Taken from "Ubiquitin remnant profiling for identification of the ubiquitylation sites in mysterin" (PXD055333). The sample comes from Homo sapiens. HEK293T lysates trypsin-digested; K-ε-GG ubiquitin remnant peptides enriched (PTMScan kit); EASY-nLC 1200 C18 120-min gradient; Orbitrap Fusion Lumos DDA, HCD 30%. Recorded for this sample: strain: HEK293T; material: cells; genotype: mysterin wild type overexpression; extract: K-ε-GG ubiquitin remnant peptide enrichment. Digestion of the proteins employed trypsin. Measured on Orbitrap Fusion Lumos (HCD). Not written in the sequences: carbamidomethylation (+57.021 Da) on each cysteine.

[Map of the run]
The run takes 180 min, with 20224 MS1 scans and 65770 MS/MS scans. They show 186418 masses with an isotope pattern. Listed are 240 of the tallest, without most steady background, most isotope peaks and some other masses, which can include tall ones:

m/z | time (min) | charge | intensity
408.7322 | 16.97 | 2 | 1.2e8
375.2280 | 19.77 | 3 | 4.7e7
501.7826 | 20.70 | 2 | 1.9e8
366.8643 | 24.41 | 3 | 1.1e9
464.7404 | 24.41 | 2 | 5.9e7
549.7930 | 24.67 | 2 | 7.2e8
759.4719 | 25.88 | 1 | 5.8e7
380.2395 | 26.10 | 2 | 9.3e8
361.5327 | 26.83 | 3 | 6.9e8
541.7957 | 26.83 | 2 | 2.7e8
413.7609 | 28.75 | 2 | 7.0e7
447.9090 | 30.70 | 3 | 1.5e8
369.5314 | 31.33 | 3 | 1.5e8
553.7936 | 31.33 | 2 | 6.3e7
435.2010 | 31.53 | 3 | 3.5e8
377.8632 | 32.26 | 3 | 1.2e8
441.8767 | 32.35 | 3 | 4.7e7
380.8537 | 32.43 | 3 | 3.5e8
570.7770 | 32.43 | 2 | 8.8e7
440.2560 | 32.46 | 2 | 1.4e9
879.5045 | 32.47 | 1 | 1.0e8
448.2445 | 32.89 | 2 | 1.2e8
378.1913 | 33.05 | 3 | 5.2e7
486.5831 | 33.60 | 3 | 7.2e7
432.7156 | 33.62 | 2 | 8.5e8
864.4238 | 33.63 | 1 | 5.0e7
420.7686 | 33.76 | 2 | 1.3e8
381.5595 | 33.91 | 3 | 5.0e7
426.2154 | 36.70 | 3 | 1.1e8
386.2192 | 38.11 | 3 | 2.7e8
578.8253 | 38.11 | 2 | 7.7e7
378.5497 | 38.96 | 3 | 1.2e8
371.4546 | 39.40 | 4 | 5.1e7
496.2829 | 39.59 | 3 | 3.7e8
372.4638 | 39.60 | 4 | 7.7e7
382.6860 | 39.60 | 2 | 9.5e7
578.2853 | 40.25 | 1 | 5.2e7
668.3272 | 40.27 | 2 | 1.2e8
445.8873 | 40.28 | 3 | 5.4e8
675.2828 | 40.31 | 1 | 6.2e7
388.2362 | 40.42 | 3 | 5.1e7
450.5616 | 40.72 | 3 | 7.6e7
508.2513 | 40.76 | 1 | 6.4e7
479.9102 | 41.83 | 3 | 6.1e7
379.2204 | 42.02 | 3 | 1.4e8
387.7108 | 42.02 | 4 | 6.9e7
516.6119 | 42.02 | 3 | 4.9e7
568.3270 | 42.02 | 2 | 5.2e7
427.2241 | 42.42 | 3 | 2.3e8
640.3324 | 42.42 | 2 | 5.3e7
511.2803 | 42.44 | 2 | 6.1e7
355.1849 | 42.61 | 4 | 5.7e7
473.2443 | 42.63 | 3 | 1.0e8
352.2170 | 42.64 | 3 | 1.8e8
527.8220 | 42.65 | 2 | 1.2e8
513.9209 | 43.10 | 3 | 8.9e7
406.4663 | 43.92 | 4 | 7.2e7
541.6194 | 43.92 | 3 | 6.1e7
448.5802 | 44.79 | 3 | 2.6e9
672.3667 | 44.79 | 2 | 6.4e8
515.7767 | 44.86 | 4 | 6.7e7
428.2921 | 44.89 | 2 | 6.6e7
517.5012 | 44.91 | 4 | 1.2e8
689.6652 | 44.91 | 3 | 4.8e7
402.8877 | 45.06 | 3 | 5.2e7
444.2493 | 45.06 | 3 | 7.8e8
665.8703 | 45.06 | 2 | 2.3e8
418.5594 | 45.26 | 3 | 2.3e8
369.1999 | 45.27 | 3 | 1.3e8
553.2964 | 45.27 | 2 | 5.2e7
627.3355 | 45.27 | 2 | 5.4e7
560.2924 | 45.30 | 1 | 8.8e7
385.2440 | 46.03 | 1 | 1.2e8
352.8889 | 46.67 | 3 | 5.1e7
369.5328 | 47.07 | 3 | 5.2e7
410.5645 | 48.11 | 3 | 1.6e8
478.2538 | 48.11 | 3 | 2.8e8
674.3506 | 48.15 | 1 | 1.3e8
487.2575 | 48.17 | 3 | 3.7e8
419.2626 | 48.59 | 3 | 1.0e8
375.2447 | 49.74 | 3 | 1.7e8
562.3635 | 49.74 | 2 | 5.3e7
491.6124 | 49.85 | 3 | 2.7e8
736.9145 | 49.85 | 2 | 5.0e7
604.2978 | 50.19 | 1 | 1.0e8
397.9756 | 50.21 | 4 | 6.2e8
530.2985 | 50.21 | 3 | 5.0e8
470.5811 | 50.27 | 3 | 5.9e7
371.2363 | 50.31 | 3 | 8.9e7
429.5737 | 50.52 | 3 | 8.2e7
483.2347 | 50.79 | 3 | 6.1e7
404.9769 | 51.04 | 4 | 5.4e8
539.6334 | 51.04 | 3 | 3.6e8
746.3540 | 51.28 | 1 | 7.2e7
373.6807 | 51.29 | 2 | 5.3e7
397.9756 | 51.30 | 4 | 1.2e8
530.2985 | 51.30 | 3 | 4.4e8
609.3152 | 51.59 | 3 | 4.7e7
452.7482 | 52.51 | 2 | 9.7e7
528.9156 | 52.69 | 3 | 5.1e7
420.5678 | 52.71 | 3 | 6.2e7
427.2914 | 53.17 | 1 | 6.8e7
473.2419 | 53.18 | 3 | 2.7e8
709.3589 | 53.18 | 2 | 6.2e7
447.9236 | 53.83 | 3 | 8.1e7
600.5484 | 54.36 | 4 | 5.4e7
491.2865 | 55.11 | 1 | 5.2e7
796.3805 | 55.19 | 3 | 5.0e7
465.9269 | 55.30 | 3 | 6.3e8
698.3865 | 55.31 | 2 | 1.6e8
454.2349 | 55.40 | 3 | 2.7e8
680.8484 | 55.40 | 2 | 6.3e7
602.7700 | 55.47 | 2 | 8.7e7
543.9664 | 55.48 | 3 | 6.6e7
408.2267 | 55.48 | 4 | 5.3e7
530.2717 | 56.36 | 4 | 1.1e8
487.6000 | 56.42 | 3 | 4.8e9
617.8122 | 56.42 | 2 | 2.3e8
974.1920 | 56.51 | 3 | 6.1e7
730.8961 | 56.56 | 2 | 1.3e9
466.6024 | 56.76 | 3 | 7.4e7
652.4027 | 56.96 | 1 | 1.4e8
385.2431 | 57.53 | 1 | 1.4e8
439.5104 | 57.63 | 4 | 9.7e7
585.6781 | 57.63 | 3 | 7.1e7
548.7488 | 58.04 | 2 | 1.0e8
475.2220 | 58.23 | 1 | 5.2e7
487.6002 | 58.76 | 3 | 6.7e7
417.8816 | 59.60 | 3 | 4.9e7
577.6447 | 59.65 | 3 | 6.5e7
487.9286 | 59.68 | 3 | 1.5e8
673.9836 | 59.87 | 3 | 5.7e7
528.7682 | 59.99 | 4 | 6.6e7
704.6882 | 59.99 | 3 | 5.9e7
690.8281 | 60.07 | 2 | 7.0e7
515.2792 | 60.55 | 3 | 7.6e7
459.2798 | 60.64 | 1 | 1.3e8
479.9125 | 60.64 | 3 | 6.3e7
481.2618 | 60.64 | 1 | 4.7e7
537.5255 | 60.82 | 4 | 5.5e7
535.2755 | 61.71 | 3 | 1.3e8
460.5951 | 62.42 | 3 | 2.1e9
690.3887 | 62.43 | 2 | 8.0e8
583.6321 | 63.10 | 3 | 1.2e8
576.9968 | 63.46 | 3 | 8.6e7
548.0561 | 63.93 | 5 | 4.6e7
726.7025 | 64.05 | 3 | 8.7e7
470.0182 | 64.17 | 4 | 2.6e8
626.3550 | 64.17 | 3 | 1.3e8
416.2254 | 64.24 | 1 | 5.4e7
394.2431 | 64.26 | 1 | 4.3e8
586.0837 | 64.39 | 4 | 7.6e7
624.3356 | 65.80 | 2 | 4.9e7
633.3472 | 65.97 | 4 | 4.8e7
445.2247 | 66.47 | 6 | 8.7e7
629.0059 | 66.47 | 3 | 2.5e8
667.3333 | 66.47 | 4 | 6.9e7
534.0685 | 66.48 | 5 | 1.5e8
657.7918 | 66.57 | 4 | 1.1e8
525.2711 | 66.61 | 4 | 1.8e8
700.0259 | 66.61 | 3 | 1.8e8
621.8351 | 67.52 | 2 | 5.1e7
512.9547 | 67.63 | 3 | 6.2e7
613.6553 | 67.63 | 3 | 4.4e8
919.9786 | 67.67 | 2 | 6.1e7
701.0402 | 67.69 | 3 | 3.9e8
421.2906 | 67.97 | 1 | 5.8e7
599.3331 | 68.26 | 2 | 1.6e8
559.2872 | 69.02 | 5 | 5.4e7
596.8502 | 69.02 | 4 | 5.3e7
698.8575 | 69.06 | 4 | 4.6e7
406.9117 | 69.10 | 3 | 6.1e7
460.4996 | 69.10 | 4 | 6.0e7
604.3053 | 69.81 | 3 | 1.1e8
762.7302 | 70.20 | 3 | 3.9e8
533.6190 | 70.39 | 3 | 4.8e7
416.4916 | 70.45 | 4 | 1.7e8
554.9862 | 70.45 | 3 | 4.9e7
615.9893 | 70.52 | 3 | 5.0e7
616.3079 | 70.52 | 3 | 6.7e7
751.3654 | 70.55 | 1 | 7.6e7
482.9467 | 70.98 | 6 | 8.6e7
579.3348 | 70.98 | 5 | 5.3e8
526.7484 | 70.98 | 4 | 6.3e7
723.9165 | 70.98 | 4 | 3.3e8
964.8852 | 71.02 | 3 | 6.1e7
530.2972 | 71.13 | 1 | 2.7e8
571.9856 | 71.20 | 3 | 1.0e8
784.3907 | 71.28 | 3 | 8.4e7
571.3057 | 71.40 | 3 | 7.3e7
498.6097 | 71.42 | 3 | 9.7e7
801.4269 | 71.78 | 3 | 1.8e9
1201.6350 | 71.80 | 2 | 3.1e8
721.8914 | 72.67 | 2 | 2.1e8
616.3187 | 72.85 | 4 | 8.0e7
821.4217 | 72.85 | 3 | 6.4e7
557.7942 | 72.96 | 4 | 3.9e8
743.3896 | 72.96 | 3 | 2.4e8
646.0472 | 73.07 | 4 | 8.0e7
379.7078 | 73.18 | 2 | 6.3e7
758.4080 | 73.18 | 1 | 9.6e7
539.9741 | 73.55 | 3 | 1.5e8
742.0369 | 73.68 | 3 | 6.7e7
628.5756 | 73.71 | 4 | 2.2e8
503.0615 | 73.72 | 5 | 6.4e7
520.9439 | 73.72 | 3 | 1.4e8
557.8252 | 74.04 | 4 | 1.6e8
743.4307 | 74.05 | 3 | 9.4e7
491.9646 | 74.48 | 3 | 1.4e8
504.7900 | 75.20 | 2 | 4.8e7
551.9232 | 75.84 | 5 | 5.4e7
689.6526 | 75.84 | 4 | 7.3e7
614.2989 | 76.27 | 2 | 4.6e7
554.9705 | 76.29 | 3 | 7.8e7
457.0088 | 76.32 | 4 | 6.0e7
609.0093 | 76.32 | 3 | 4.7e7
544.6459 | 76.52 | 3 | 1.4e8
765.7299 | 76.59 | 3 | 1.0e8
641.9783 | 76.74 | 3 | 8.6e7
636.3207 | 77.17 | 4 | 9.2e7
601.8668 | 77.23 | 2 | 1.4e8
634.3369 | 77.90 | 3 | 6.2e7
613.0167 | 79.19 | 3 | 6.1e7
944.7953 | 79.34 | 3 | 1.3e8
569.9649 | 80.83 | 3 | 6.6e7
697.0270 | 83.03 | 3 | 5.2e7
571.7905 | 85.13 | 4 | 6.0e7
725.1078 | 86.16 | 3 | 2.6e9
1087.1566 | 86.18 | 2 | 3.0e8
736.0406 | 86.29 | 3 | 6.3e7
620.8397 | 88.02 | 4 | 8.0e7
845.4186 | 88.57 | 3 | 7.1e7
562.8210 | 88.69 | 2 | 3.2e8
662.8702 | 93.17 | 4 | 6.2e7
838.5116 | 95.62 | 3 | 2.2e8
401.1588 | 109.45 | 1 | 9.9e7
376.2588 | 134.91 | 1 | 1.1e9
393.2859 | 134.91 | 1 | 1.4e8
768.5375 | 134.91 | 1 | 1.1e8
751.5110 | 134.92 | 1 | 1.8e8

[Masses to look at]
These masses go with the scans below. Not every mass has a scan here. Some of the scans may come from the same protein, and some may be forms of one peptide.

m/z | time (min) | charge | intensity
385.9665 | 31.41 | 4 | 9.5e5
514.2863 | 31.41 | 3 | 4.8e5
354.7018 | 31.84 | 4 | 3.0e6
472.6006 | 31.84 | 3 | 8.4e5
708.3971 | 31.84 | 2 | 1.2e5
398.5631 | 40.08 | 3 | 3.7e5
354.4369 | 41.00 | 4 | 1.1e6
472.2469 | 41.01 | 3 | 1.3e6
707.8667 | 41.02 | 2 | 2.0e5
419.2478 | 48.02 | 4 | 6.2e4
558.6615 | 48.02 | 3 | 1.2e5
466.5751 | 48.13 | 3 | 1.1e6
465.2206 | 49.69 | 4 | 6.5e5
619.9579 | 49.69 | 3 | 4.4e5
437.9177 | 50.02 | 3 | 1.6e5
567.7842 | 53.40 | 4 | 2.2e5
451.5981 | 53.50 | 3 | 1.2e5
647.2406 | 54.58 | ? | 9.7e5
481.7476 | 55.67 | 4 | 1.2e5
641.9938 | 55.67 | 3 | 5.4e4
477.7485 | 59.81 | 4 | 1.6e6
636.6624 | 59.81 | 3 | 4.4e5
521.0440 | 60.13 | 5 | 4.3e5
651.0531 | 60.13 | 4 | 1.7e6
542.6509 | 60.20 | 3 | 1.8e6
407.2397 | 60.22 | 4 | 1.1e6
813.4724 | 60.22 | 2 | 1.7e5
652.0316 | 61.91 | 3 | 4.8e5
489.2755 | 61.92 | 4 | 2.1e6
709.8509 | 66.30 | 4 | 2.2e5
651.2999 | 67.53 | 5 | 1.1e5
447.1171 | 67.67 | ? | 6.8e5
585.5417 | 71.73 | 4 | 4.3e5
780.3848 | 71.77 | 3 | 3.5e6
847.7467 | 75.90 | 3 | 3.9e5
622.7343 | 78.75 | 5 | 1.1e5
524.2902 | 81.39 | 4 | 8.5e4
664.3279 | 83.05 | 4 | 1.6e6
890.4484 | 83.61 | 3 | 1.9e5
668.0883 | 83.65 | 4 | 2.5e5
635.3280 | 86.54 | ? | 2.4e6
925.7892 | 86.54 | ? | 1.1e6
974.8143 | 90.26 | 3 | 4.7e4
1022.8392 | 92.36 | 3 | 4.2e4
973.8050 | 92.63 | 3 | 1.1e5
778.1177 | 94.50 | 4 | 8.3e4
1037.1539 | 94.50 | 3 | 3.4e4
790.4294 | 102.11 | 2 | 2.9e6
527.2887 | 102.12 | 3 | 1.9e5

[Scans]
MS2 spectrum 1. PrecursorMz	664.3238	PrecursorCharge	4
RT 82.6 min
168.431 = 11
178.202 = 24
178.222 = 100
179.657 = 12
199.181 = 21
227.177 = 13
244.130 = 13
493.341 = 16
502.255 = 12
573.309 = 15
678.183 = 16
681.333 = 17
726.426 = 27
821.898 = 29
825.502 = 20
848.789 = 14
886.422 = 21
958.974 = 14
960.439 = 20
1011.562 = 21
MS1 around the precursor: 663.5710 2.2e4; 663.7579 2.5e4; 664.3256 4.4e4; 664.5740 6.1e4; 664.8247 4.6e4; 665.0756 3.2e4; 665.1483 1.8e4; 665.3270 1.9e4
Marked peaks: 726.426 (y5); 825.502 (y6 +V); 1011.562 (y7 +W); 821.898 (y12²⁺); 886.422 (y13²⁺ +E); 227.177 (b2 +LI); 573.309 (b5 +SVC); 199.181 (a2)
Possible identities:
* LISVCYFESENDWWVSK[GG]HIK, 90%
Source protein: Actin-related protein 2/3 complex subunit 1A (ARPC1A, Q92747)

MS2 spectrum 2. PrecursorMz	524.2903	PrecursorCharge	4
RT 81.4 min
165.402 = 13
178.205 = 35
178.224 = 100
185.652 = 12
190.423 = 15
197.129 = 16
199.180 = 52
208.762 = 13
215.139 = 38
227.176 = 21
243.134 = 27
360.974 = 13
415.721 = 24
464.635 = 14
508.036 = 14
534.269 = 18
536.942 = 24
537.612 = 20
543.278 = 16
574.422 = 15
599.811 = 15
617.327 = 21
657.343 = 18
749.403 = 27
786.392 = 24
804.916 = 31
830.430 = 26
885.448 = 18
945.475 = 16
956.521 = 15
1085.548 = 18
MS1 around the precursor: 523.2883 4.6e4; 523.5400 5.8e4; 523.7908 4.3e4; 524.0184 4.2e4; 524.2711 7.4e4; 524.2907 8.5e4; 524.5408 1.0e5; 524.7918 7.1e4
Marked peaks: 657.343 (y5); 786.392 (y6 +E); 885.448 (y7 +V); 1085.548 (y9 +EA); 543.278 (y9²⁺); 599.811 (y10²⁺ +I); 749.403 (y12²⁺ +GK[GG]); 227.176 (b2 +LL); 534.269 (y9-H2O²⁺); 804.916 (y13-NH3²⁺); 199.180 (a2)
Possible identities:
* LLEIQGK[GG]IEAVEMHLTR, 90%
Source protein: General transcription factor 3C polypeptide 4 (GTF3C4, Q9UKN8)

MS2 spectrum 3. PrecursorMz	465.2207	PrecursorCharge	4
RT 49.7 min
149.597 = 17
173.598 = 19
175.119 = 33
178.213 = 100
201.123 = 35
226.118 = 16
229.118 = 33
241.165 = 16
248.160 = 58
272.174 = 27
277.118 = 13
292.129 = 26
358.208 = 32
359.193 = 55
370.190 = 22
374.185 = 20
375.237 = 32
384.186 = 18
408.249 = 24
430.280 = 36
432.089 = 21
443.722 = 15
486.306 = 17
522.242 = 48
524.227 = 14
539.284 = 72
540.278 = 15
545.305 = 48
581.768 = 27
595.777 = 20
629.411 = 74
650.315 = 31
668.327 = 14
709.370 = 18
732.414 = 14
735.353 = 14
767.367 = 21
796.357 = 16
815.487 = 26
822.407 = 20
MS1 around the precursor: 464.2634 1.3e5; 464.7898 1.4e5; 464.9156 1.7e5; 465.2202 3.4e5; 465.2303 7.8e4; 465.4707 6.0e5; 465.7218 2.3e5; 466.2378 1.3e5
Marked peaks: 248.160 (y2 +TK); 539.284 (y4 +YQ); 668.327 (y5 +E); 374.185 (b2 +K[GG]M); 767.367 (b5 +QQH); 384.186 (b5²⁺); 522.242 (b7²⁺ +FE); 595.777 (b8²⁺ +F); 358.208 (y3-H2O); 359.193 (y3-NH3); 650.315 (y5-H2O)
Possible identities:
* K[GG]MQQHFEFEYQTK, 99%
Source protein: Asparagine synthetase [glutamine-hydrolyzing] (ASNS, P08243)

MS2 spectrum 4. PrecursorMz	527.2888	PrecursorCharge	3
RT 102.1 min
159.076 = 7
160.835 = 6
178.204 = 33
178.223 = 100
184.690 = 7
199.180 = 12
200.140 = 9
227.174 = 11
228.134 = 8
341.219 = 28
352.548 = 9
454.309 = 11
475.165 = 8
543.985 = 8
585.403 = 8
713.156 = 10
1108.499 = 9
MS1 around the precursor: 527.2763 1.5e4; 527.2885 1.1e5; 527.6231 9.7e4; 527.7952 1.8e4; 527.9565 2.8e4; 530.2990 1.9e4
Marked peaks: 227.174 (b2 +LL); 341.219 (b3 +N); 454.309 (b4 +L); 159.076 (y2-H2O); 199.180 (a2)
Possible identities:
* LLNLISK[GG]LFCSGT, 90%
Source protein: Phorbol-12-myristate-13-acetate-induced protein 1 (PMAIP1, Q13794)

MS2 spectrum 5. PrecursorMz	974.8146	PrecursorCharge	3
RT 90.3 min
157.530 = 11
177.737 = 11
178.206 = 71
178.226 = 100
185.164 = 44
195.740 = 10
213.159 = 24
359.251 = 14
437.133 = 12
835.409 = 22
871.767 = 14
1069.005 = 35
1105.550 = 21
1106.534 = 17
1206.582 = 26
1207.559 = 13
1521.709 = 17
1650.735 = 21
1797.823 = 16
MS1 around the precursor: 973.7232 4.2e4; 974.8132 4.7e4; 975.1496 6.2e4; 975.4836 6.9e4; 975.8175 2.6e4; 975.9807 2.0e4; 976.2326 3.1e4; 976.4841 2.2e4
Marked peaks: 835.409 (y6); 1105.550 (y9 +GNV); 1206.582 (y10 +T); 1521.709 (y12 +EW); 1797.823 (y14 +FE); 1069.005 (y17²⁺ +PEL); 213.159 (b2 +IV); 185.164 (a2)
Possible identities:
* IVASTLSNPELFEEWTGNVK[GG]TMADR, 90%
Source protein: Aspartate aminotransferase, cytoplasmic (GOT1, P17174)

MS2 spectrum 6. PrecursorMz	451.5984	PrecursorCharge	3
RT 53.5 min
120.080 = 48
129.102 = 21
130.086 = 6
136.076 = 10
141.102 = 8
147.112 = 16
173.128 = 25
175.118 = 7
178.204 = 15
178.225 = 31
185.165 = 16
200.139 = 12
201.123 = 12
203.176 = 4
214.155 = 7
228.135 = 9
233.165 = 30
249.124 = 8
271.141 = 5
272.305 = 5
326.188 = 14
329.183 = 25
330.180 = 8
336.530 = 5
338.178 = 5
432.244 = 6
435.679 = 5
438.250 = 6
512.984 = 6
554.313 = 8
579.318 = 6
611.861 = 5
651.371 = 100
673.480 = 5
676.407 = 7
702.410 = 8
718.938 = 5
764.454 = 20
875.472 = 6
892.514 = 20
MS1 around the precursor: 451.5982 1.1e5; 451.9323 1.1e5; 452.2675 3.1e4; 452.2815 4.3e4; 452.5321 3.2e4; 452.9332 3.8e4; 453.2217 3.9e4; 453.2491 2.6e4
Marked peaks: 175.118 (y1 +R); 554.313 (y3 +HK[GG]); 651.371 (y4 +P); 326.188 (y4²⁺); 764.454 (y5 +I); 892.514 (y6 +Q); 702.410 (b6); 875.472 (y6-NH3); 438.250 (y6-NH3²⁺); 233.165 (a2); 173.128 (internal-TV-CO); 200.139 (internal-VQ-CO); 201.123 (internal-TV); 228.135 (internal-VQ); 249.124 (internal-FT); 329.183 (internal-TVQ); 120.080 (imm. F)
Possible identities:
* LFTVQIPHK[GG]R, 99%
Source protein: Guanine nucleotide-exchange factor SEC12 (PREB, Q9HCU5)

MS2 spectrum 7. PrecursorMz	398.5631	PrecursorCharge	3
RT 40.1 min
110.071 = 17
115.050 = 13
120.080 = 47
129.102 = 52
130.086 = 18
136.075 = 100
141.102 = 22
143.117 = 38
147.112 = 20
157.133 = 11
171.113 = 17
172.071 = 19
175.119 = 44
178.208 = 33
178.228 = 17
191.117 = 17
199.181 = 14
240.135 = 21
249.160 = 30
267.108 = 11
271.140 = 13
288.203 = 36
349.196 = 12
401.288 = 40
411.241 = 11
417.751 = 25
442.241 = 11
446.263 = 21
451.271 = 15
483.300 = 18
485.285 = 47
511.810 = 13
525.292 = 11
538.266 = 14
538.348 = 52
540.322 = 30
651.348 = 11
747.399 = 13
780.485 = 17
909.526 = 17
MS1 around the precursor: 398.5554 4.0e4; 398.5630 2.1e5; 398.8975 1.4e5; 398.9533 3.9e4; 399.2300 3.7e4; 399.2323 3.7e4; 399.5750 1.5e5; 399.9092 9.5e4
Marked peaks: 175.119 (y1 +R); 288.203 (y2 +L); 401.288 (y3 +L); 538.348 (y4 +H); 780.485 (y5 +K[GG]); 909.526 (y6 +E); 511.810 (y7²⁺ +I); 540.322 (y8²⁺ +G); 172.071 (b2 +NG); 446.263 (y6-H2O²⁺); 110.071 (imm. H)
Possible identities:
* NGIEK[GG]HLLR, 99%
Source protein: Asparagine synthetase [glutamine-hydrolyzing] (ASNS, P08243)

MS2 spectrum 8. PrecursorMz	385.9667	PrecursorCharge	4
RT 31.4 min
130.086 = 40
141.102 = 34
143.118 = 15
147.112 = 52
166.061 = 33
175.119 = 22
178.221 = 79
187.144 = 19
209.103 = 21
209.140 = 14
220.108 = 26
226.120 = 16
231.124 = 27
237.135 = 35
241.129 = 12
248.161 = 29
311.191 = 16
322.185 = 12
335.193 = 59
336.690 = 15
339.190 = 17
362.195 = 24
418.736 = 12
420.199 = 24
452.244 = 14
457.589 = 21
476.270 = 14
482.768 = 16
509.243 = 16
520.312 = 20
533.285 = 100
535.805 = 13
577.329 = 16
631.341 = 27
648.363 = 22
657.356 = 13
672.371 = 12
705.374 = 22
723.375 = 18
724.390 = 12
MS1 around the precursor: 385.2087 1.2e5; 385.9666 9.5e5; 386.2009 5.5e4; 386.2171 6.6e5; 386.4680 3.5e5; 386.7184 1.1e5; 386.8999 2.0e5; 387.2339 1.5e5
Marked peaks: 147.112 (y1 +K); 248.161 (y2 +T); 335.193 (y3 +S); 577.329 (y4 +K[GG]); 457.589 (y11³⁺); 723.375 (b7); 362.195 (b7²⁺); 418.736 (b8²⁺ +L); 482.768 (b9²⁺ +Q); 130.086 (y1-NH3); 533.285 (b5-H2O); 705.374 (b7-H2O); 143.118 (a2); 209.103 (internal-HA)
Possible identities:
* LGDKHATLQK[GG]STK, 99%
Source protein: Transcription intermediary factor 1-beta (TRIM28, Q13263)

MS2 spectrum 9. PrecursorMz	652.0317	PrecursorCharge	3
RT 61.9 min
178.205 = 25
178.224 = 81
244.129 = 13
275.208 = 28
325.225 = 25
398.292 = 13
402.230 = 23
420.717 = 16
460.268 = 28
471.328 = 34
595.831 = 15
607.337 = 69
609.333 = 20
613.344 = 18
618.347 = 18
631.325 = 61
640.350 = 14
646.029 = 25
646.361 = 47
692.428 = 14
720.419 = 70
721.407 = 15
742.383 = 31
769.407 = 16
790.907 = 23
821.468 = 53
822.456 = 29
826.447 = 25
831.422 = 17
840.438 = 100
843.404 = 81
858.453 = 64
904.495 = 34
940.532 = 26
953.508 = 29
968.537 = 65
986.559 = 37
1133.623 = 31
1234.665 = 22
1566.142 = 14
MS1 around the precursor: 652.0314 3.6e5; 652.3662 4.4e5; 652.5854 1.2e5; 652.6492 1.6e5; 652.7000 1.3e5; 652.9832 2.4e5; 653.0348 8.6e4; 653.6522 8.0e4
Marked peaks: 275.208 (y2 +KK); 471.328 (y4 +PV); 858.453 (y7 +EEE); 986.559 (y8 +K); 1133.623 (y9 +F); 1234.665 (y10 +T); 460.268 (b4); 607.337 (b5 +F); 720.419 (b6 +I); 821.468 (b7 +T); 968.537 (b8 +F); 613.344 (b10²⁺ +KE); 742.383 (b12²⁺ +EE); 790.907 (b13²⁺ +P); 840.438 (b14²⁺ +V); 904.495 (b15²⁺ +K); 609.333 (y10-NH3²⁺); 402.230 (b7-H2O²⁺); 692.428 (a6); 646.029 (p-H2O³⁺); 646.361 (p-NH3³⁺); 325.225 (internal-PVK)
Possible identities:
* RGFVFITFKEEEPVKK, 99%
Source protein: Heterogeneous nuclear ribonucleoprotein A/B (HNRNPAB, Q99729)

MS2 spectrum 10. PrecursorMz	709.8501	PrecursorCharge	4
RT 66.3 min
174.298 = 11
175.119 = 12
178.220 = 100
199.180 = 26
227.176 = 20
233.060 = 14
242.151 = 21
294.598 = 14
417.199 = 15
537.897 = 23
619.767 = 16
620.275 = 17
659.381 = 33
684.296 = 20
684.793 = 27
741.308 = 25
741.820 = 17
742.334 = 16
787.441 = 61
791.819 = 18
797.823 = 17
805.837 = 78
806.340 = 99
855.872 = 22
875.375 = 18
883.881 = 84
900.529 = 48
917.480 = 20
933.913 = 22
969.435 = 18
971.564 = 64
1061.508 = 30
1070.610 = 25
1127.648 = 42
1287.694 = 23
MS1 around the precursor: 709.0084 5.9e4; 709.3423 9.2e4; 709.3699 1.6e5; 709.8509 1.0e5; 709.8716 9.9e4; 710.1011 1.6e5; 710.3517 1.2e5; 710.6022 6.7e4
Marked peaks: 175.119 (y1 +R); 659.381 (y4 +EK[GG]L); 787.441 (y5 +Q); 900.529 (y6 +I); 971.564 (y7 +A); 1127.648 (y9 +GV); 619.767 (b10²⁺); 684.296 (b11²⁺ +E); 741.308 (b12²⁺ +N); 805.837 (b13²⁺ +E); 883.881 (b15²⁺ +VG); 875.375 (b15-NH3²⁺); 242.151 (internal-IQ); 620.275 (b10²⁺ iso1); 684.793 (b11²⁺ iso1); 806.340 (b13²⁺ iso1)
Possible identities:
* HIDCAHVYQNENEVGVAIQEK[GG]LR, 99%
Source protein: Aldo-keto reductase family 1 member B1 (AKR1B1, P15121)

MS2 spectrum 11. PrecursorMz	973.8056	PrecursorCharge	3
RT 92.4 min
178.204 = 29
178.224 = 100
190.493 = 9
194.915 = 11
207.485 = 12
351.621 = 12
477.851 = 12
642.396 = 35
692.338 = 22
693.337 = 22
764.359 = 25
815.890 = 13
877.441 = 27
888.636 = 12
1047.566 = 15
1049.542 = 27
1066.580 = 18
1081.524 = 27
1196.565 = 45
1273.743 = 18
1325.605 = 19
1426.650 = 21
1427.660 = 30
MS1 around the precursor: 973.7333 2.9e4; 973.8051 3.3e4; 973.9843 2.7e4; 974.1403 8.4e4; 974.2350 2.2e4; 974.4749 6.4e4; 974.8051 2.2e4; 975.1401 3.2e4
Marked peaks: 764.359 (y7); 877.441 (y8 +L); 1081.524 (y10 +GF); 1196.565 (y11 +D); 1325.605 (y12 +E); 1426.650 (y13 +T); 692.338 (b6); 1049.542 (b9 +PLF); 1427.660 (y13 iso1)
Possible identities:
* DTYGVRPLFK[GG]AMTEDGFLAVCSEAK, 90%
Source protein: Asparagine synthetase [glutamine-hydrolyzing] (ASNS, P08243)

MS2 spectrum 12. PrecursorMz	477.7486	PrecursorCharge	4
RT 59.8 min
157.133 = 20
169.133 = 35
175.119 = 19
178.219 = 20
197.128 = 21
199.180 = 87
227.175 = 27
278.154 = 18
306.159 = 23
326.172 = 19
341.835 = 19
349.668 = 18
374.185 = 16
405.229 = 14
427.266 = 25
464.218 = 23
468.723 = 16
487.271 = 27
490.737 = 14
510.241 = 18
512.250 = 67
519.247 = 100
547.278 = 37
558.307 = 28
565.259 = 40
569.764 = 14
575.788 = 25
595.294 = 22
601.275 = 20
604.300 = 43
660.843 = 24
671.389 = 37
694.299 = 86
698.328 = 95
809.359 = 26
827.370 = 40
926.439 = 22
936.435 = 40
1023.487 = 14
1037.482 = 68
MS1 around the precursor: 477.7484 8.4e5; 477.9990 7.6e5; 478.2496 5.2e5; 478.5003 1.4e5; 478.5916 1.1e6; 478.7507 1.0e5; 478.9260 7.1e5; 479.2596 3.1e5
Marked peaks: 278.154 (y2 +MK); 464.218 (y4 +GE); 601.275 (y5 +H); 698.328 (y6 +P); 349.668 (y6²⁺); 827.370 (y7 +E); 926.439 (y8 +V); 1023.487 (y9 +P); 512.250 (y9²⁺); 341.835 (y9³⁺); 569.764 (y10²⁺ +D); 427.266 (b3 +ALK[GG]); 558.307 (b4 +M); 671.389 (b5 +I); 809.359 (y7-H2O); 157.133 (a2); 326.172 (internal-PVE); 487.271 (internal-LK[GG]M)
Possible identities:
* ALK[GG]MIVDPVEPHGEMK, 99%
Source protein: Transcription intermediary factor 1-beta (TRIM28, Q13263)

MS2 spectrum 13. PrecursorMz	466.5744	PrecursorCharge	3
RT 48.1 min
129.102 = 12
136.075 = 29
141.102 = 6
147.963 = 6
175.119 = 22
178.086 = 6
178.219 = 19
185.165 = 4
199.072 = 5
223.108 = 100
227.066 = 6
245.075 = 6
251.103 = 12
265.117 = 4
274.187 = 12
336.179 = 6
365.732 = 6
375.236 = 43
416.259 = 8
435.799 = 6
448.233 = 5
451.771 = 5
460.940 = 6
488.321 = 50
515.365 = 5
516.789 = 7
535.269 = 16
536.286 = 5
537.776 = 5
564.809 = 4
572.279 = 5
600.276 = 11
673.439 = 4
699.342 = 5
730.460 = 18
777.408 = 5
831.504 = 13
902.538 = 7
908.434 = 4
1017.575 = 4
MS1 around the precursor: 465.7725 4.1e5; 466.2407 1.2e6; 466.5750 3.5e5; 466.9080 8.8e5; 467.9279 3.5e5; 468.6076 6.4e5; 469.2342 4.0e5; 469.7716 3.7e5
Marked peaks: no assignments
Possible identities: not identified

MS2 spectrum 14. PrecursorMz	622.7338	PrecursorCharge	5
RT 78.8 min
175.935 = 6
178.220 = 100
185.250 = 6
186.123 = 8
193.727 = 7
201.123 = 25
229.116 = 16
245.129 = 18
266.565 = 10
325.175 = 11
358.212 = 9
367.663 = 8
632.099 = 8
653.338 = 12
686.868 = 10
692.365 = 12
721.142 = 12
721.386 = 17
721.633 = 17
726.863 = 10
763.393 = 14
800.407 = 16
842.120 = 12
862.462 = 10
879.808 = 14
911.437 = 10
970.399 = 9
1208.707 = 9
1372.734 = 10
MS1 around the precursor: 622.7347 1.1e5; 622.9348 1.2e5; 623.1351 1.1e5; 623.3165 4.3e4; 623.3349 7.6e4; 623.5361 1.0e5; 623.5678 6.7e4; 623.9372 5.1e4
Marked peaks: 692.365 (y6); 763.393 (y7 +A); 862.462 (y8 +V); 1372.734 (y12); 686.868 (y12²⁺); 842.120 (y22³⁺); 879.808 (y23³⁺ +L); 229.116 (b2 +VE); 201.123 (a2); 358.212 (internal-PFL)
Possible identities:
* VEPFLPGHYEVLDLKPNGK[GG]VASVEMVK, 90%
Source protein: Asparagine synthetase [glutamine-hydrolyzing] (ASNS, P08243)

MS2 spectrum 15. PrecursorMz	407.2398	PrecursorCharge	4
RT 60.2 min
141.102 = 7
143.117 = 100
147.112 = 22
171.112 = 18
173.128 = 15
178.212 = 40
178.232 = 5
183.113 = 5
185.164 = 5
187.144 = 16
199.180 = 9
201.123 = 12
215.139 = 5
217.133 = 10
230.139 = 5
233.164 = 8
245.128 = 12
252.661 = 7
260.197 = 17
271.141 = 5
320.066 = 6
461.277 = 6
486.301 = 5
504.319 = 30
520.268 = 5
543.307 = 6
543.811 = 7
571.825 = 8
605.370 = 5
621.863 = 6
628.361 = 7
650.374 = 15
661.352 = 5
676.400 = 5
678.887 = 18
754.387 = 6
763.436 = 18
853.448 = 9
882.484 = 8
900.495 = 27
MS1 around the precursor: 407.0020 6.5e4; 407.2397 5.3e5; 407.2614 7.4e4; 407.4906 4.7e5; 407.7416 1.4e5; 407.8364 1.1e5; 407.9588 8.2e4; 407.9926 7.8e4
Marked peaks: 147.112 (y1 +K); 260.197 (y2 +L); 504.319 (y4 +PF); 252.661 (y4²⁺); 605.370 (y5 +T); 676.400 (y6 +A); 763.436 (y7 +S); 900.495 (y8 +H); 571.825 (y9²⁺ +K[GG]); 628.361 (y10²⁺ +L); 678.887 (y11²⁺ +T); 171.112 (b2 +GL); 882.484 (y8-H2O); 143.117 (a2); 173.128 (internal-VT-CO); 183.113 (internal-VT-H2O); 187.144 (internal-TL-CO); 201.123 (internal-VT); 215.139 (internal-TL); 217.133 (internal-PF-CO); 245.128 (internal-PF)
Possible identities:
* GLVTLK[GG]HSATPFLK, 99%
Source protein: Asparagine synthetase [glutamine-hydrolyzing] (ASNS, P08243)

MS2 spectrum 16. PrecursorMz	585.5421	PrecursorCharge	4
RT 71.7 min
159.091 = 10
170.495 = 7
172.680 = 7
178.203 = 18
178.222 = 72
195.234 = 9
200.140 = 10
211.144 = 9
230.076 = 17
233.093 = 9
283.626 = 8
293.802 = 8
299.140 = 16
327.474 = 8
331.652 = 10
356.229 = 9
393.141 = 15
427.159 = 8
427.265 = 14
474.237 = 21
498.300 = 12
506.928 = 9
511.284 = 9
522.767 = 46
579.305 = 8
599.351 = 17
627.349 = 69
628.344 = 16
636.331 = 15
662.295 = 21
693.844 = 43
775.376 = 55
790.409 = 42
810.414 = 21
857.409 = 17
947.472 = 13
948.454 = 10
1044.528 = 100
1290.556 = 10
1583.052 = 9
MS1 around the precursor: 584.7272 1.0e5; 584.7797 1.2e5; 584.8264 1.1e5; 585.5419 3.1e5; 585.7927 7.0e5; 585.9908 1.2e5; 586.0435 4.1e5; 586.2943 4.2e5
Marked peaks: 810.414 (y6); 947.472 (y7 +H); 474.237 (y7²⁺); 1044.528 (y8 +P); 522.767 (y8²⁺); 579.305 (y9²⁺ +L); 636.331 (y10²⁺ +N); 693.844 (y11²⁺ +D); 775.376 (y12²⁺ +Y); 356.229 (b2 +K[GG]I); 427.265 (b3 +A); 498.300 (b4 +A); 627.349 (b5 +E); 790.409 (b6 +Y); 599.351 (a5); 211.144 (internal-LP); 230.076 (internal-DN); 393.141 (internal-YDN); 159.091 (imm. W)
Possible identities:
* K[GG]IAAEYYDNLPHYNSWIK, 99%
Source protein: Sphingolipid delta(4)-desaturase DES1 (DEGS1, O15121)

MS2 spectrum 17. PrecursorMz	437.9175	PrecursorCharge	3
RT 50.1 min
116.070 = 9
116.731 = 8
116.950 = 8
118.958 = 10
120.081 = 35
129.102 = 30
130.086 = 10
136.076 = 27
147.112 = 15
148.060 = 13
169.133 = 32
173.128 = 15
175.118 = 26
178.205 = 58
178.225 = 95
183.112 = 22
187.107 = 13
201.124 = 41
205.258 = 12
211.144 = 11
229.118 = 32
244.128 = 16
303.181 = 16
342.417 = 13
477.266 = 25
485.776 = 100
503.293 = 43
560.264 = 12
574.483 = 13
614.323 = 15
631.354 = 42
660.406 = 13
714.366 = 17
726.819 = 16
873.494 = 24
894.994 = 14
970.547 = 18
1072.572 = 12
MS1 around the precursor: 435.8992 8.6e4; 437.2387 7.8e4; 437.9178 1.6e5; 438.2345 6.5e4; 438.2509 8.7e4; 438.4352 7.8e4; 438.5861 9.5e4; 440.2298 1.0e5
Marked peaks: 175.118 (y1 +R); 303.181 (y2 +Q); 503.293 (y4 +SI); 631.354 (y5 +Q); 873.494 (y6 +K[GG]); 970.547 (y7 +P); 485.776 (y7²⁺); 229.118 (b2 +LD); 614.323 (y5-NH3); 477.266 (y7-NH3²⁺); 201.124 (a2); 211.144 (internal-IP)
Possible identities:
* LDIPK[GG]QSIQR, 99%
Source protein: Actin-related protein 2/3 complex subunit 1A (ARPC1A, Q92747)

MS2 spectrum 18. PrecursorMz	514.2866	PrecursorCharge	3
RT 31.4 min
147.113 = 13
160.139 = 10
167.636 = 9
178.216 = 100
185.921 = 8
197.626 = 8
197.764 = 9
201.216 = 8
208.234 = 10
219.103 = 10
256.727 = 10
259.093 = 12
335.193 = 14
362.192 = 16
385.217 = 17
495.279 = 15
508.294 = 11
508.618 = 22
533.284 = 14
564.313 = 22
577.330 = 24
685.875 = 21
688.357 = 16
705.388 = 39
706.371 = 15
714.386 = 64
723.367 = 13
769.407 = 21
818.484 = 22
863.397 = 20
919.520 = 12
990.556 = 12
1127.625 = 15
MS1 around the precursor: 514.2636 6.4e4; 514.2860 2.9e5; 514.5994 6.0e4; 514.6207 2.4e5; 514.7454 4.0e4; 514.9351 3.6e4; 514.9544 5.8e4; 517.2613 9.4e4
The same neutral mass as scan 8, in a different charge state and at about the same time. Shared peaks include scan 8's b7²⁺, y1, y3 and y4.
Marked peaks: 147.113 (y1 +K); 335.193 (y3 +ST); 577.330 (y4 +K[GG]); 705.388 (y5 +Q); 818.484 (y6 +L); 919.520 (y7 +T); 990.556 (y8 +A); 1127.625 (y9 +H); 564.313 (y9²⁺); 685.875 (y11²⁺ +DK); 714.386 (y12²⁺ +G); 362.192 (b7²⁺); 688.357 (y5-NH3); 533.284 (b5-H2O); 508.618 (p-NH3³⁺)
Possible identities:
* LGDKHATLQK[GG]STK, 99%
Source protein: Transcription intermediary factor 1-beta (TRIM28, Q13263)

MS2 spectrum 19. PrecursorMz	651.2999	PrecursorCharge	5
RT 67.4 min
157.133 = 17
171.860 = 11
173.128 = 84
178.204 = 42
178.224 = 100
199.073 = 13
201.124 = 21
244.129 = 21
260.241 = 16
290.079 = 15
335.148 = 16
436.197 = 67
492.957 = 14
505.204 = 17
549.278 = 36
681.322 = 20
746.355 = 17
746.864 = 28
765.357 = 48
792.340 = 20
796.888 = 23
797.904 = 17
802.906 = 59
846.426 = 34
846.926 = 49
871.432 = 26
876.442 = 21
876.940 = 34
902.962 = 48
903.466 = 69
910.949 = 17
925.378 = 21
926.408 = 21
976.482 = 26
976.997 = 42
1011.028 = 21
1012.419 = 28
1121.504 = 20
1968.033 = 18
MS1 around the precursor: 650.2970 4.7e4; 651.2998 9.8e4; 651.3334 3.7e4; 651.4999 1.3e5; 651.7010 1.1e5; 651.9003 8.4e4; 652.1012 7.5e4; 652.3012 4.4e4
Marked peaks: 335.148 (y2 +CR); 436.197 (y3 +T); 549.278 (y4 +L); 765.357 (y6 +DT); 925.378 (y7 +C); 1012.419 (y8 +S); 201.124 (b2 +TV); 796.888 (b12²⁺); 846.426 (b13²⁺ +V); 902.962 (b14²⁺ +L); 976.482 (b15²⁺ +F); 173.128 (a2); 846.926 (b13²⁺ iso1); 903.466 (b14²⁺ iso1)
Possible identities:
* TVYCNVHK[GG]HEPLVLFCESCDTLTCR, 90%
Source protein: Transcription intermediary factor 1-beta (TRIM28, Q13263)

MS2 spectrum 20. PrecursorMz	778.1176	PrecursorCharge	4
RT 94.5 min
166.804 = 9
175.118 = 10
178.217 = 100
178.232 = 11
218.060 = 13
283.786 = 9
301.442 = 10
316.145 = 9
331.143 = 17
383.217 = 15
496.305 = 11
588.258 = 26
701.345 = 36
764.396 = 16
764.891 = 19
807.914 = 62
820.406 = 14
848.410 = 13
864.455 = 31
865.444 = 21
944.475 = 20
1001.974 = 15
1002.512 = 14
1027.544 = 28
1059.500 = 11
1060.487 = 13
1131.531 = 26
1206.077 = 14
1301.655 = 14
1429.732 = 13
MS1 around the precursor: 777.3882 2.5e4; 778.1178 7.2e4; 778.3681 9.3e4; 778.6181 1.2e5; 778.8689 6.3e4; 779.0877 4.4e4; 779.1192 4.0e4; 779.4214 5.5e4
Marked peaks: 175.118 (y1 +R); 383.217 (y3 +AH); 496.305 (y4 +I); 1027.544 (y8); 764.396 (y12²⁺); 807.914 (y13²⁺ +S); 864.455 (y14²⁺ +L); 944.475 (y15²⁺ +C); 1001.974 (y16²⁺ +D); 1059.500 (y17²⁺ +D); 1131.531 (y19²⁺ +GS); 218.060 (b2 +CG); 331.143 (b3 +I); 588.258 (b5 +WA); 701.345 (b6 +L); 848.410 (b7 +F); 764.891 (y12²⁺ iso1)
Possible identities:
* CGIWALFGSDDCLSVQCLSAMK[GG]IAHR, 99%
Source protein: Asparagine synthetase [glutamine-hydrolyzing] (ASNS, P08243)

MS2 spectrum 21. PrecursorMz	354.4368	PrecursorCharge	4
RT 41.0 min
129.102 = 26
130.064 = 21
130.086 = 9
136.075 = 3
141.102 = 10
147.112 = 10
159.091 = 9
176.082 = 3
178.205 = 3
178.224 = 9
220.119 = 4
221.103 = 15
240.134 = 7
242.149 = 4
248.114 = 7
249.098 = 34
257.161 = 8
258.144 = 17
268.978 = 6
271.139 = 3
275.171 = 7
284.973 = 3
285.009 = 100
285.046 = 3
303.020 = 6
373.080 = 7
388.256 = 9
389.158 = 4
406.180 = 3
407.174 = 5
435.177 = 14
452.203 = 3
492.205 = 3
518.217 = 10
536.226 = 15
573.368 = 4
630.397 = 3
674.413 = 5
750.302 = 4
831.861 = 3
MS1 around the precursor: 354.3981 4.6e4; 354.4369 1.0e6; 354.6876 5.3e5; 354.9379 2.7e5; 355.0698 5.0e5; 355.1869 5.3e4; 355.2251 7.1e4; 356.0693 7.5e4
Marked peaks: 147.112 (y1 +K); 275.171 (y2 +Q); 388.256 (y3 +I); 630.397 (y4 +K[GG]); 452.203 (b3 +QHW); 129.102 (y1-H2O); 130.086 (y1-NH3); 257.161 (y2-H2O); 258.144 (y2-NH3); 248.114 (b2-H2O); 249.098 (b2-NH3); 435.177 (b3-NH3); 536.226 (b4-NH3); 159.091 (imm. W)
Possible identities:
* QHWTMTK[GG]IQK, 99%
Source protein: Transcription intermediary factor 1-beta (TRIM28, Q13263)

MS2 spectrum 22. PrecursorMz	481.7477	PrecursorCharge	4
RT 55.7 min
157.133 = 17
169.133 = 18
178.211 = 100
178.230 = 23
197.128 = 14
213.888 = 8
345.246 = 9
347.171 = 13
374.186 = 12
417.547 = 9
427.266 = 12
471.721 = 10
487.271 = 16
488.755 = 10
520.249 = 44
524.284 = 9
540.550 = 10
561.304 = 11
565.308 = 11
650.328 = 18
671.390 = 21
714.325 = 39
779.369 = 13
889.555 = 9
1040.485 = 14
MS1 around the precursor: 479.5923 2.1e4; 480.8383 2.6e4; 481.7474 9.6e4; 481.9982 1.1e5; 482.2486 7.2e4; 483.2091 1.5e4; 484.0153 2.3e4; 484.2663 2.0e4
Compared with scan 12, the neutral mass is about 16.00 Da heavier. Recurring here: that scan's b3 and b5. Shifted by that mass, divided by the ion's charge: that scan's y6 to 714.325, y9²⁺ to 520.249, y9³⁺ to 347.171.
Marked peaks: 714.325 (y6); 471.721 (y8²⁺ +VE); 520.249 (y9²⁺ +P); 347.171 (y9³⁺); 427.266 (b3 +ALK[GG]); 671.390 (b5 +MI); 650.328 (y6-CH4SO); 779.369 (y7-CH4SO); 157.133 (a2); 487.271 (internal-LK[GG]M)
Possible identities:
* ALK[GG]MIVDPVEPHGEM[Oxidation]K, 90%
Source protein: Transcription intermediary factor 1-beta (TRIM28, Q13263)

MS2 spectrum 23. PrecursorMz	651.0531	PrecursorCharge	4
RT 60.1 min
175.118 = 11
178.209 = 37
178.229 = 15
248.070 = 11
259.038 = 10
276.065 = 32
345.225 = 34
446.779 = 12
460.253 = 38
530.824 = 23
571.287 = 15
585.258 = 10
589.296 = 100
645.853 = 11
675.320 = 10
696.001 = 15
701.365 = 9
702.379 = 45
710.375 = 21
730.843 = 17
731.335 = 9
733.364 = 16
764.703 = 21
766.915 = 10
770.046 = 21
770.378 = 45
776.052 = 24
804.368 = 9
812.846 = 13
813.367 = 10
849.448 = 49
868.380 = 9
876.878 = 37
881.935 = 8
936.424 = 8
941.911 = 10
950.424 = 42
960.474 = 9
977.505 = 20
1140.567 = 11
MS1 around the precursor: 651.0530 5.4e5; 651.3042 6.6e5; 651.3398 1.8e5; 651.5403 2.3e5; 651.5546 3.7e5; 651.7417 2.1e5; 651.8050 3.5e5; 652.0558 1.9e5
Marked peaks: 175.118 (y1 +R); 345.225 (y3 +AV); 460.253 (y4 +D); 589.296 (y5 +E); 702.379 (y6 +L); 849.448 (y7 +F); 977.505 (y8 +Q); 1140.567 (y9 +Y); 881.935 (y13²⁺); 733.364 (y17³⁺); 776.052 (y18³⁺ +Q); 276.065 (b2 +DC); 812.846 (b12²⁺); 876.878 (b13²⁺ +Q); 950.424 (b14²⁺ +F); 571.287 (y5-H2O); 960.474 (y8-NH3); 941.911 (b14-NH3²⁺); 248.070 (a2)
Possible identities:
* DCQLNAHK[GG]DHQYQFLEDAVR, 99%
Source protein: Transcription intermediary factor 1-beta (TRIM28, Q13263)

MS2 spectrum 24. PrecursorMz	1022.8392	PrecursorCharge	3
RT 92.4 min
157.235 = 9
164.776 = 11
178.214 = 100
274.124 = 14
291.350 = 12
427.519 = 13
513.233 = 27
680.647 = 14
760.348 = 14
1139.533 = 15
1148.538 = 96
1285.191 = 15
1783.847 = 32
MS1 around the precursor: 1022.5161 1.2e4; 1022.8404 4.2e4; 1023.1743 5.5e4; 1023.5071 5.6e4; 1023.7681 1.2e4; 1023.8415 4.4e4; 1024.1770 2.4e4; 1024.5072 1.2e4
Marked peaks: 760.348 (y10²⁺); 1783.847 (y12 +YT); 1148.538 (y17²⁺); 1139.533 (y17-H2O²⁺); 274.124 (internal-IC)
Possible identities:
* VHQRIHTGEKPYTCDICHK[GG]RFNR, 35%
* VHQRIHTGEK[GG]PYTCDICHKRFNR, 20%
The peaks do not settle the modification site.
Source protein: Putative zinc finger and SCAN domain-containing protein 5D (ZSCAN5DP, P0CG00), if the peptide is right

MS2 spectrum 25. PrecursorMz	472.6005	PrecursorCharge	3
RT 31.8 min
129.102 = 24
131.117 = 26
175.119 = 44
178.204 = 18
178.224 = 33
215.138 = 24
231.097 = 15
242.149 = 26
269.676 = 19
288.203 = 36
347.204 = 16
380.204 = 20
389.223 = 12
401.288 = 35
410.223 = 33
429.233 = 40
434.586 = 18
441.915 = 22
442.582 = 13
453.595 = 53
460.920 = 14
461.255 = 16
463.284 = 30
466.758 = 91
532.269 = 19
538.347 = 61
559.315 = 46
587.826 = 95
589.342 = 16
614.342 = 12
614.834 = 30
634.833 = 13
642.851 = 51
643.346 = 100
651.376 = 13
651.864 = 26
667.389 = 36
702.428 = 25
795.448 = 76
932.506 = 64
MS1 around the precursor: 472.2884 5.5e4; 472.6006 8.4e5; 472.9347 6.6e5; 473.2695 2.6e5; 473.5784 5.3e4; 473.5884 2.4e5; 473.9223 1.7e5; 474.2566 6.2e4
Marked peaks: 175.119 (y1 +R); 288.203 (y2 +L); 401.288 (y3 +I); 538.347 (y4 +H); 269.676 (y4²⁺); 667.389 (y5 +E); 795.448 (y6 +Q); 932.506 (y7 +H); 466.758 (y7²⁺); 587.826 (y8²⁺ +K[GG]); 242.149 (b2 +IQ); 389.223 (y6-H2O²⁺); 642.851 (y9-H2O²⁺); 643.346 (y9-NH3²⁺); 380.204 (internal-K[GG]H)
Possible identities:
* IQK[GG]HQEHILR, 99%
Source protein: Transcription intermediary factor 1-beta (TRIM28, Q13263)

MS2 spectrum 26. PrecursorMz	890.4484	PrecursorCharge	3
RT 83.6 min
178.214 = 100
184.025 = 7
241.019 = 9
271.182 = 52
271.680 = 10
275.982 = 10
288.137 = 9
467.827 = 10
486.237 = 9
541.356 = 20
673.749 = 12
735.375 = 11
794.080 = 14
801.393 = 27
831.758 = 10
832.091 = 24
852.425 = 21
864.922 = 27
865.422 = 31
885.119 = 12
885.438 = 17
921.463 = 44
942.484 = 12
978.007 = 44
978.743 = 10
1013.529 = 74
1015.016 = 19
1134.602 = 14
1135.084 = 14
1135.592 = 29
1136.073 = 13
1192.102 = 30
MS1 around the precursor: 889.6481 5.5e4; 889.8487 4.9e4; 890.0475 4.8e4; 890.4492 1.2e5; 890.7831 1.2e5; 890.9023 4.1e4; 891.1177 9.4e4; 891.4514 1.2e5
Marked peaks: 541.356 (y4); 271.182 (y4²⁺); 735.375 (y14²⁺); 864.922 (y16²⁺ +QM); 921.463 (y17²⁺ +L); 978.007 (y18²⁺ +L); 1013.529 (y19²⁺ +A); 1134.602 (y20²⁺ +K[GG]); 1192.102 (y21²⁺ +D); 885.438 (b17²⁺); 865.422 (y16²⁺ iso1)
Possible identities:
* SAQDK[GG]ALLQMVEAAGAAEDDPLRR, 90%
Source protein: Anion exchange protein 2 (SLC4A2, P04920)

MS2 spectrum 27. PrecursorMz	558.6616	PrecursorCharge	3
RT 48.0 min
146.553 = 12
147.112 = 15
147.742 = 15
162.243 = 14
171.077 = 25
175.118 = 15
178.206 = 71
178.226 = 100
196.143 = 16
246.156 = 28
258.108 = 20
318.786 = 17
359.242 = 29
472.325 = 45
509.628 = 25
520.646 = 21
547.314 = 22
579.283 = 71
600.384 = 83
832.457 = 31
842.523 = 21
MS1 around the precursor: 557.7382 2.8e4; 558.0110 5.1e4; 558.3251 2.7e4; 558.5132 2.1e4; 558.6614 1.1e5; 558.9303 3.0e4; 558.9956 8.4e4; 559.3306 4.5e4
Marked peaks: 175.118 (y1 +R); 246.156 (y2 +A); 359.242 (y3 +I); 472.325 (y4 +L); 600.384 (y5 +Q); 842.523 (y6 +K[GG]); 832.457 (b7)
Possible identities:
* KPLTYQTK[GG]QLIAR, 99%
Source protein: Chromosome transmission fidelity protein 18 homolog (CHTF18, Q8WVB6)

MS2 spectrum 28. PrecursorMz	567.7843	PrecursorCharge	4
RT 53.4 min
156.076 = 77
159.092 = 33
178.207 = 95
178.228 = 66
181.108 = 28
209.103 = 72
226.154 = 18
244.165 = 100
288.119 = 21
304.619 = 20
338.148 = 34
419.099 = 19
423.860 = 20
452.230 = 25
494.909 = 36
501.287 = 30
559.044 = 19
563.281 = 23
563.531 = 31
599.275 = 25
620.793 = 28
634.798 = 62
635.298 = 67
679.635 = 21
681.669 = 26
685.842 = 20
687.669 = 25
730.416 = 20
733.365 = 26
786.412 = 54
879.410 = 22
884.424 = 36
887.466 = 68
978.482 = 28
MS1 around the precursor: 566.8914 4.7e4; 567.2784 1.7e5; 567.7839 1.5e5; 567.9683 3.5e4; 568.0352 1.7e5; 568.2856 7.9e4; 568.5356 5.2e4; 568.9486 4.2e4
Marked peaks: 244.165 (y2 +PK); 501.287 (y4 +WA); 786.412 (y7 +GID); 887.466 (y8 +T); 209.103 (b2 +AH); 338.148 (b3 +E); 634.798 (b10²⁺); 494.909 (b12³⁺ +IT); 884.424 (b15²⁺ +GID); 226.154 (y2-H2O); 599.275 (y5-NH3); 181.108 (a2); 563.281 (p-H2O⁴⁺); 563.531 (p-NH3⁴⁺); 159.092 (imm. W); 635.298 (b10²⁺ iso1)
Possible identities:
* AHELK[GG]EHN[Deamidated]GHITGIDWAPK, 85%
Source protein: Actin-related protein 2/3 complex subunit 1A (ARPC1A, Q92747)

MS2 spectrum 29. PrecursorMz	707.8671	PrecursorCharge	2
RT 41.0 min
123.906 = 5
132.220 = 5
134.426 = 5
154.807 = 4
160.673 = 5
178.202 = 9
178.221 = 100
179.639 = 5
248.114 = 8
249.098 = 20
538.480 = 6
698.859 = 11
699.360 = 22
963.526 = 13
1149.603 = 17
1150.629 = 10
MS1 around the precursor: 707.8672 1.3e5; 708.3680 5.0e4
Marked peaks: 963.526 (y7); 1149.603 (y8 +W); 248.114 (b2-H2O); 249.098 (b2-NH3); 698.859 (p-H2O²⁺); 699.360 (p-NH3²⁺)
Possible identities:
* QHWTMTK[GG]IQK, 45%
* QHWTMTKIQK[GG], 15%
The peaks do not settle the modification site.
Source protein: Transcription intermediary factor 1-beta (TRIM28, Q13263), if the peptide is right

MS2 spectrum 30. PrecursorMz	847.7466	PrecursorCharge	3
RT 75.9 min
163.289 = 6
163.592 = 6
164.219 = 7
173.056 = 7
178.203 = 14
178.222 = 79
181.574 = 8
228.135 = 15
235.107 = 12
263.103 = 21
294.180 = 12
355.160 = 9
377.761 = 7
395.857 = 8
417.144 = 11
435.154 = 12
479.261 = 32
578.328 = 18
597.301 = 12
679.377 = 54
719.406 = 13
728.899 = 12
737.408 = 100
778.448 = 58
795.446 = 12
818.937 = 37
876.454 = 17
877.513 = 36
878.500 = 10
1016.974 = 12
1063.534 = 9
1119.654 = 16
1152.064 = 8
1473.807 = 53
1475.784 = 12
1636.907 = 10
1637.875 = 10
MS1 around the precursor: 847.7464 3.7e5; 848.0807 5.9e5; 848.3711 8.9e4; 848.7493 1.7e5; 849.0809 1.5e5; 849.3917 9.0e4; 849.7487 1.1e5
Marked peaks: 294.180 (y2 +FK); 479.261 (y4 +GQ); 578.328 (y5 +V); 679.377 (y6 +T); 778.448 (y7 +V); 877.513 (y8 +V); 1119.654 (y9 +K[GG]); 1473.807 (y12 +PEQ); 737.408 (y12²⁺); 818.937 (y13²⁺ +Y); 173.056 (b2 +GD); 435.154 (b4 +FD); 728.899 (y12-NH3²⁺); 417.144 (b4-H2O); 228.135 (internal-NL); 235.107 (internal-DF-CO); 263.103 (internal-DF); 355.160 (internal-PEQ); 597.301 (internal-PEQK[GG])
Possible identities:
* GDFDENLNYPEQK[GG]VVTVGQFK, 99%
Source protein: Vacuolar protein sorting-associated protein 29 (VPS29, Q9UBQ0)

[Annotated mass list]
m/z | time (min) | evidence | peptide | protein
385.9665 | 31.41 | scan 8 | LGDKHATLQK[GG]STK | TRIM28
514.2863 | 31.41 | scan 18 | LGDKHATLQK[GG]STK | TRIM28
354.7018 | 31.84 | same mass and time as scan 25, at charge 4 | IQK[GG]HQEHILR | TRIM28
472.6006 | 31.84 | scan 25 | IQK[GG]HQEHILR | TRIM28
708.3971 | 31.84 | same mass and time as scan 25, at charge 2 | IQK[GG]HQEHILR | TRIM28
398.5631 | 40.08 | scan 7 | NGIEK[GG]HLLR | ASNS
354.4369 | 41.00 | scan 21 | QHWTMTK[GG]IQK | TRIM28
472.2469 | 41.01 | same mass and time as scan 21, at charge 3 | QHWTMTK[GG]IQK | TRIM28
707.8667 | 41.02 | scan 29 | QHWTMTK[GG]IQK (only a guess) | TRIM28, if the peptide is right
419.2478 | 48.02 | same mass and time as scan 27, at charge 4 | KPLTYQTK[GG]QLIAR | CHTF18
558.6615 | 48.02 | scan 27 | KPLTYQTK[GG]QLIAR | CHTF18
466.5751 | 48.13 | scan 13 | unassigned | -
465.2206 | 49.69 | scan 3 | K[GG]MQQHFEFEYQTK | ASNS
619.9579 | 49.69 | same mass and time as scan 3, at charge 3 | K[GG]MQQHFEFEYQTK | ASNS
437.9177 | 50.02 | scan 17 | LDIPK[GG]QSIQR | ARPC1A
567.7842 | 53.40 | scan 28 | AHELK[GG]EHN[Deamidated]GHITGIDWAPK | ARPC1A
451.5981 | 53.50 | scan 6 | LFTVQIPHK[GG]R | PREB
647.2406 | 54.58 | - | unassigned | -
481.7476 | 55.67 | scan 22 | ALK[GG]MIVDPVEPHGEM[Oxidation]K | TRIM28
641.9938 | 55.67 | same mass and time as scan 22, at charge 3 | ALK[GG]MIVDPVEPHGEM[Oxidation]K | TRIM28
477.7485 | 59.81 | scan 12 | ALK[GG]MIVDPVEPHGEMK | TRIM28
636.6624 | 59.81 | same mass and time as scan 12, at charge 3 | ALK[GG]MIVDPVEPHGEMK | TRIM28
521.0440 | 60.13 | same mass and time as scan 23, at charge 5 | DCQLNAHK[GG]DHQYQFLEDAVR | TRIM28
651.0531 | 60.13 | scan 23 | DCQLNAHK[GG]DHQYQFLEDAVR | TRIM28
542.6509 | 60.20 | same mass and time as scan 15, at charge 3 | GLVTLK[GG]HSATPFLK | ASNS
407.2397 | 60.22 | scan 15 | GLVTLK[GG]HSATPFLK | ASNS
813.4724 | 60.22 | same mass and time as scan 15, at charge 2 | GLVTLK[GG]HSATPFLK | ASNS
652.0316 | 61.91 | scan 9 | RGFVFITFKEEEPVKK | HNRNPAB
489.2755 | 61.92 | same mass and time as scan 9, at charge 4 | RGFVFITFKEEEPVKK | HNRNPAB
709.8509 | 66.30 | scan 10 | HIDCAHVYQNENEVGVAIQEK[GG]LR | AKR1B1
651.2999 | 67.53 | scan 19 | TVYCNVHK[GG]HEPLVLFCESCDTLTCR | TRIM28
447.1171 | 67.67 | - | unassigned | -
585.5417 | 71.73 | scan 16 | K[GG]IAAEYYDNLPHYNSWIK | DEGS1
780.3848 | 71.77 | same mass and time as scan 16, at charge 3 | K[GG]IAAEYYDNLPHYNSWIK | DEGS1
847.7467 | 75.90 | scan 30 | GDFDENLNYPEQK[GG]VVTVGQFK | VPS29
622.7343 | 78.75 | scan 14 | VEPFLPGHYEVLDLKPNGK[GG]VASVEMVK | ASNS
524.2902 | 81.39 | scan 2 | LLEIQGK[GG]IEAVEMHLTR | GTF3C4
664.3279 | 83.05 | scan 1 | LISVCYFESENDWWVSK[GG]HIK | ARPC1A
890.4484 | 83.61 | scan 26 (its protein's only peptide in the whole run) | SAQDK[GG]ALLQMVEAAGAAEDDPLRR | SLC4A2 (rests on one peptide)
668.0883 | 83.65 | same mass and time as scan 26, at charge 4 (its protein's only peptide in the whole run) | SAQDK[GG]ALLQMVEAAGAAEDDPLRR | SLC4A2 (rests on one peptide)
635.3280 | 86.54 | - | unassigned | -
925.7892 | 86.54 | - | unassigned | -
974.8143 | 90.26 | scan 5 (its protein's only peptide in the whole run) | IVASTLSNPELFEEWTGNVK[GG]TMADR | GOT1 (rests on one peptide)
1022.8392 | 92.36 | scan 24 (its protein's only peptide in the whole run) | VHQRIHTGEKPYTCDICHK[GG]RFNR (only a guess) | ZSCAN5DP, if the peptide is right (rests on one peptide)
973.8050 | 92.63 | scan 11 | DTYGVRPLFK[GG]AMTEDGFLAVCSEAK | ASNS
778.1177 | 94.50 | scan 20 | CGIWALFGSDDCLSVQCLSAMK[GG]IAHR | ASNS
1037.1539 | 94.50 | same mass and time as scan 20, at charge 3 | CGIWALFGSDDCLSVQCLSAMK[GG]IAHR | ASNS
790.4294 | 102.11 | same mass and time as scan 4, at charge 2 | LLNLISK[GG]LFCSGT | PMAIP1
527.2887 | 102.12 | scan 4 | LLNLISK[GG]LFCSGT | PMAIP1

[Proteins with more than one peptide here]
- Scans 1, 17 and 28: 3 peptides of Actin-related protein 2/3 complex subunit 1A (ARPC1A, Q92747). These scans cover residues 45-63, 119-138 and 286-295 of its 370 residues.
- Scans 3, 7, 11, 14, 15 and 20: 6 peptides of Asparagine synthetase [glutamine-hydrolyzing] (ASNS, P08243). These scans cover residues 2-27, 83-95, 138-203 and 441-449 of its 561 residues.
- Scans 8, 12, 18, 19, 21, 22, 23 and 25: 6 peptides of Transcription intermediary factor 1-beta (TRIM28, Q13263). These scans cover residues 206-250, 263-275, 331-347 and 375-390 of its 835 residues. Scan 29 may belong here too.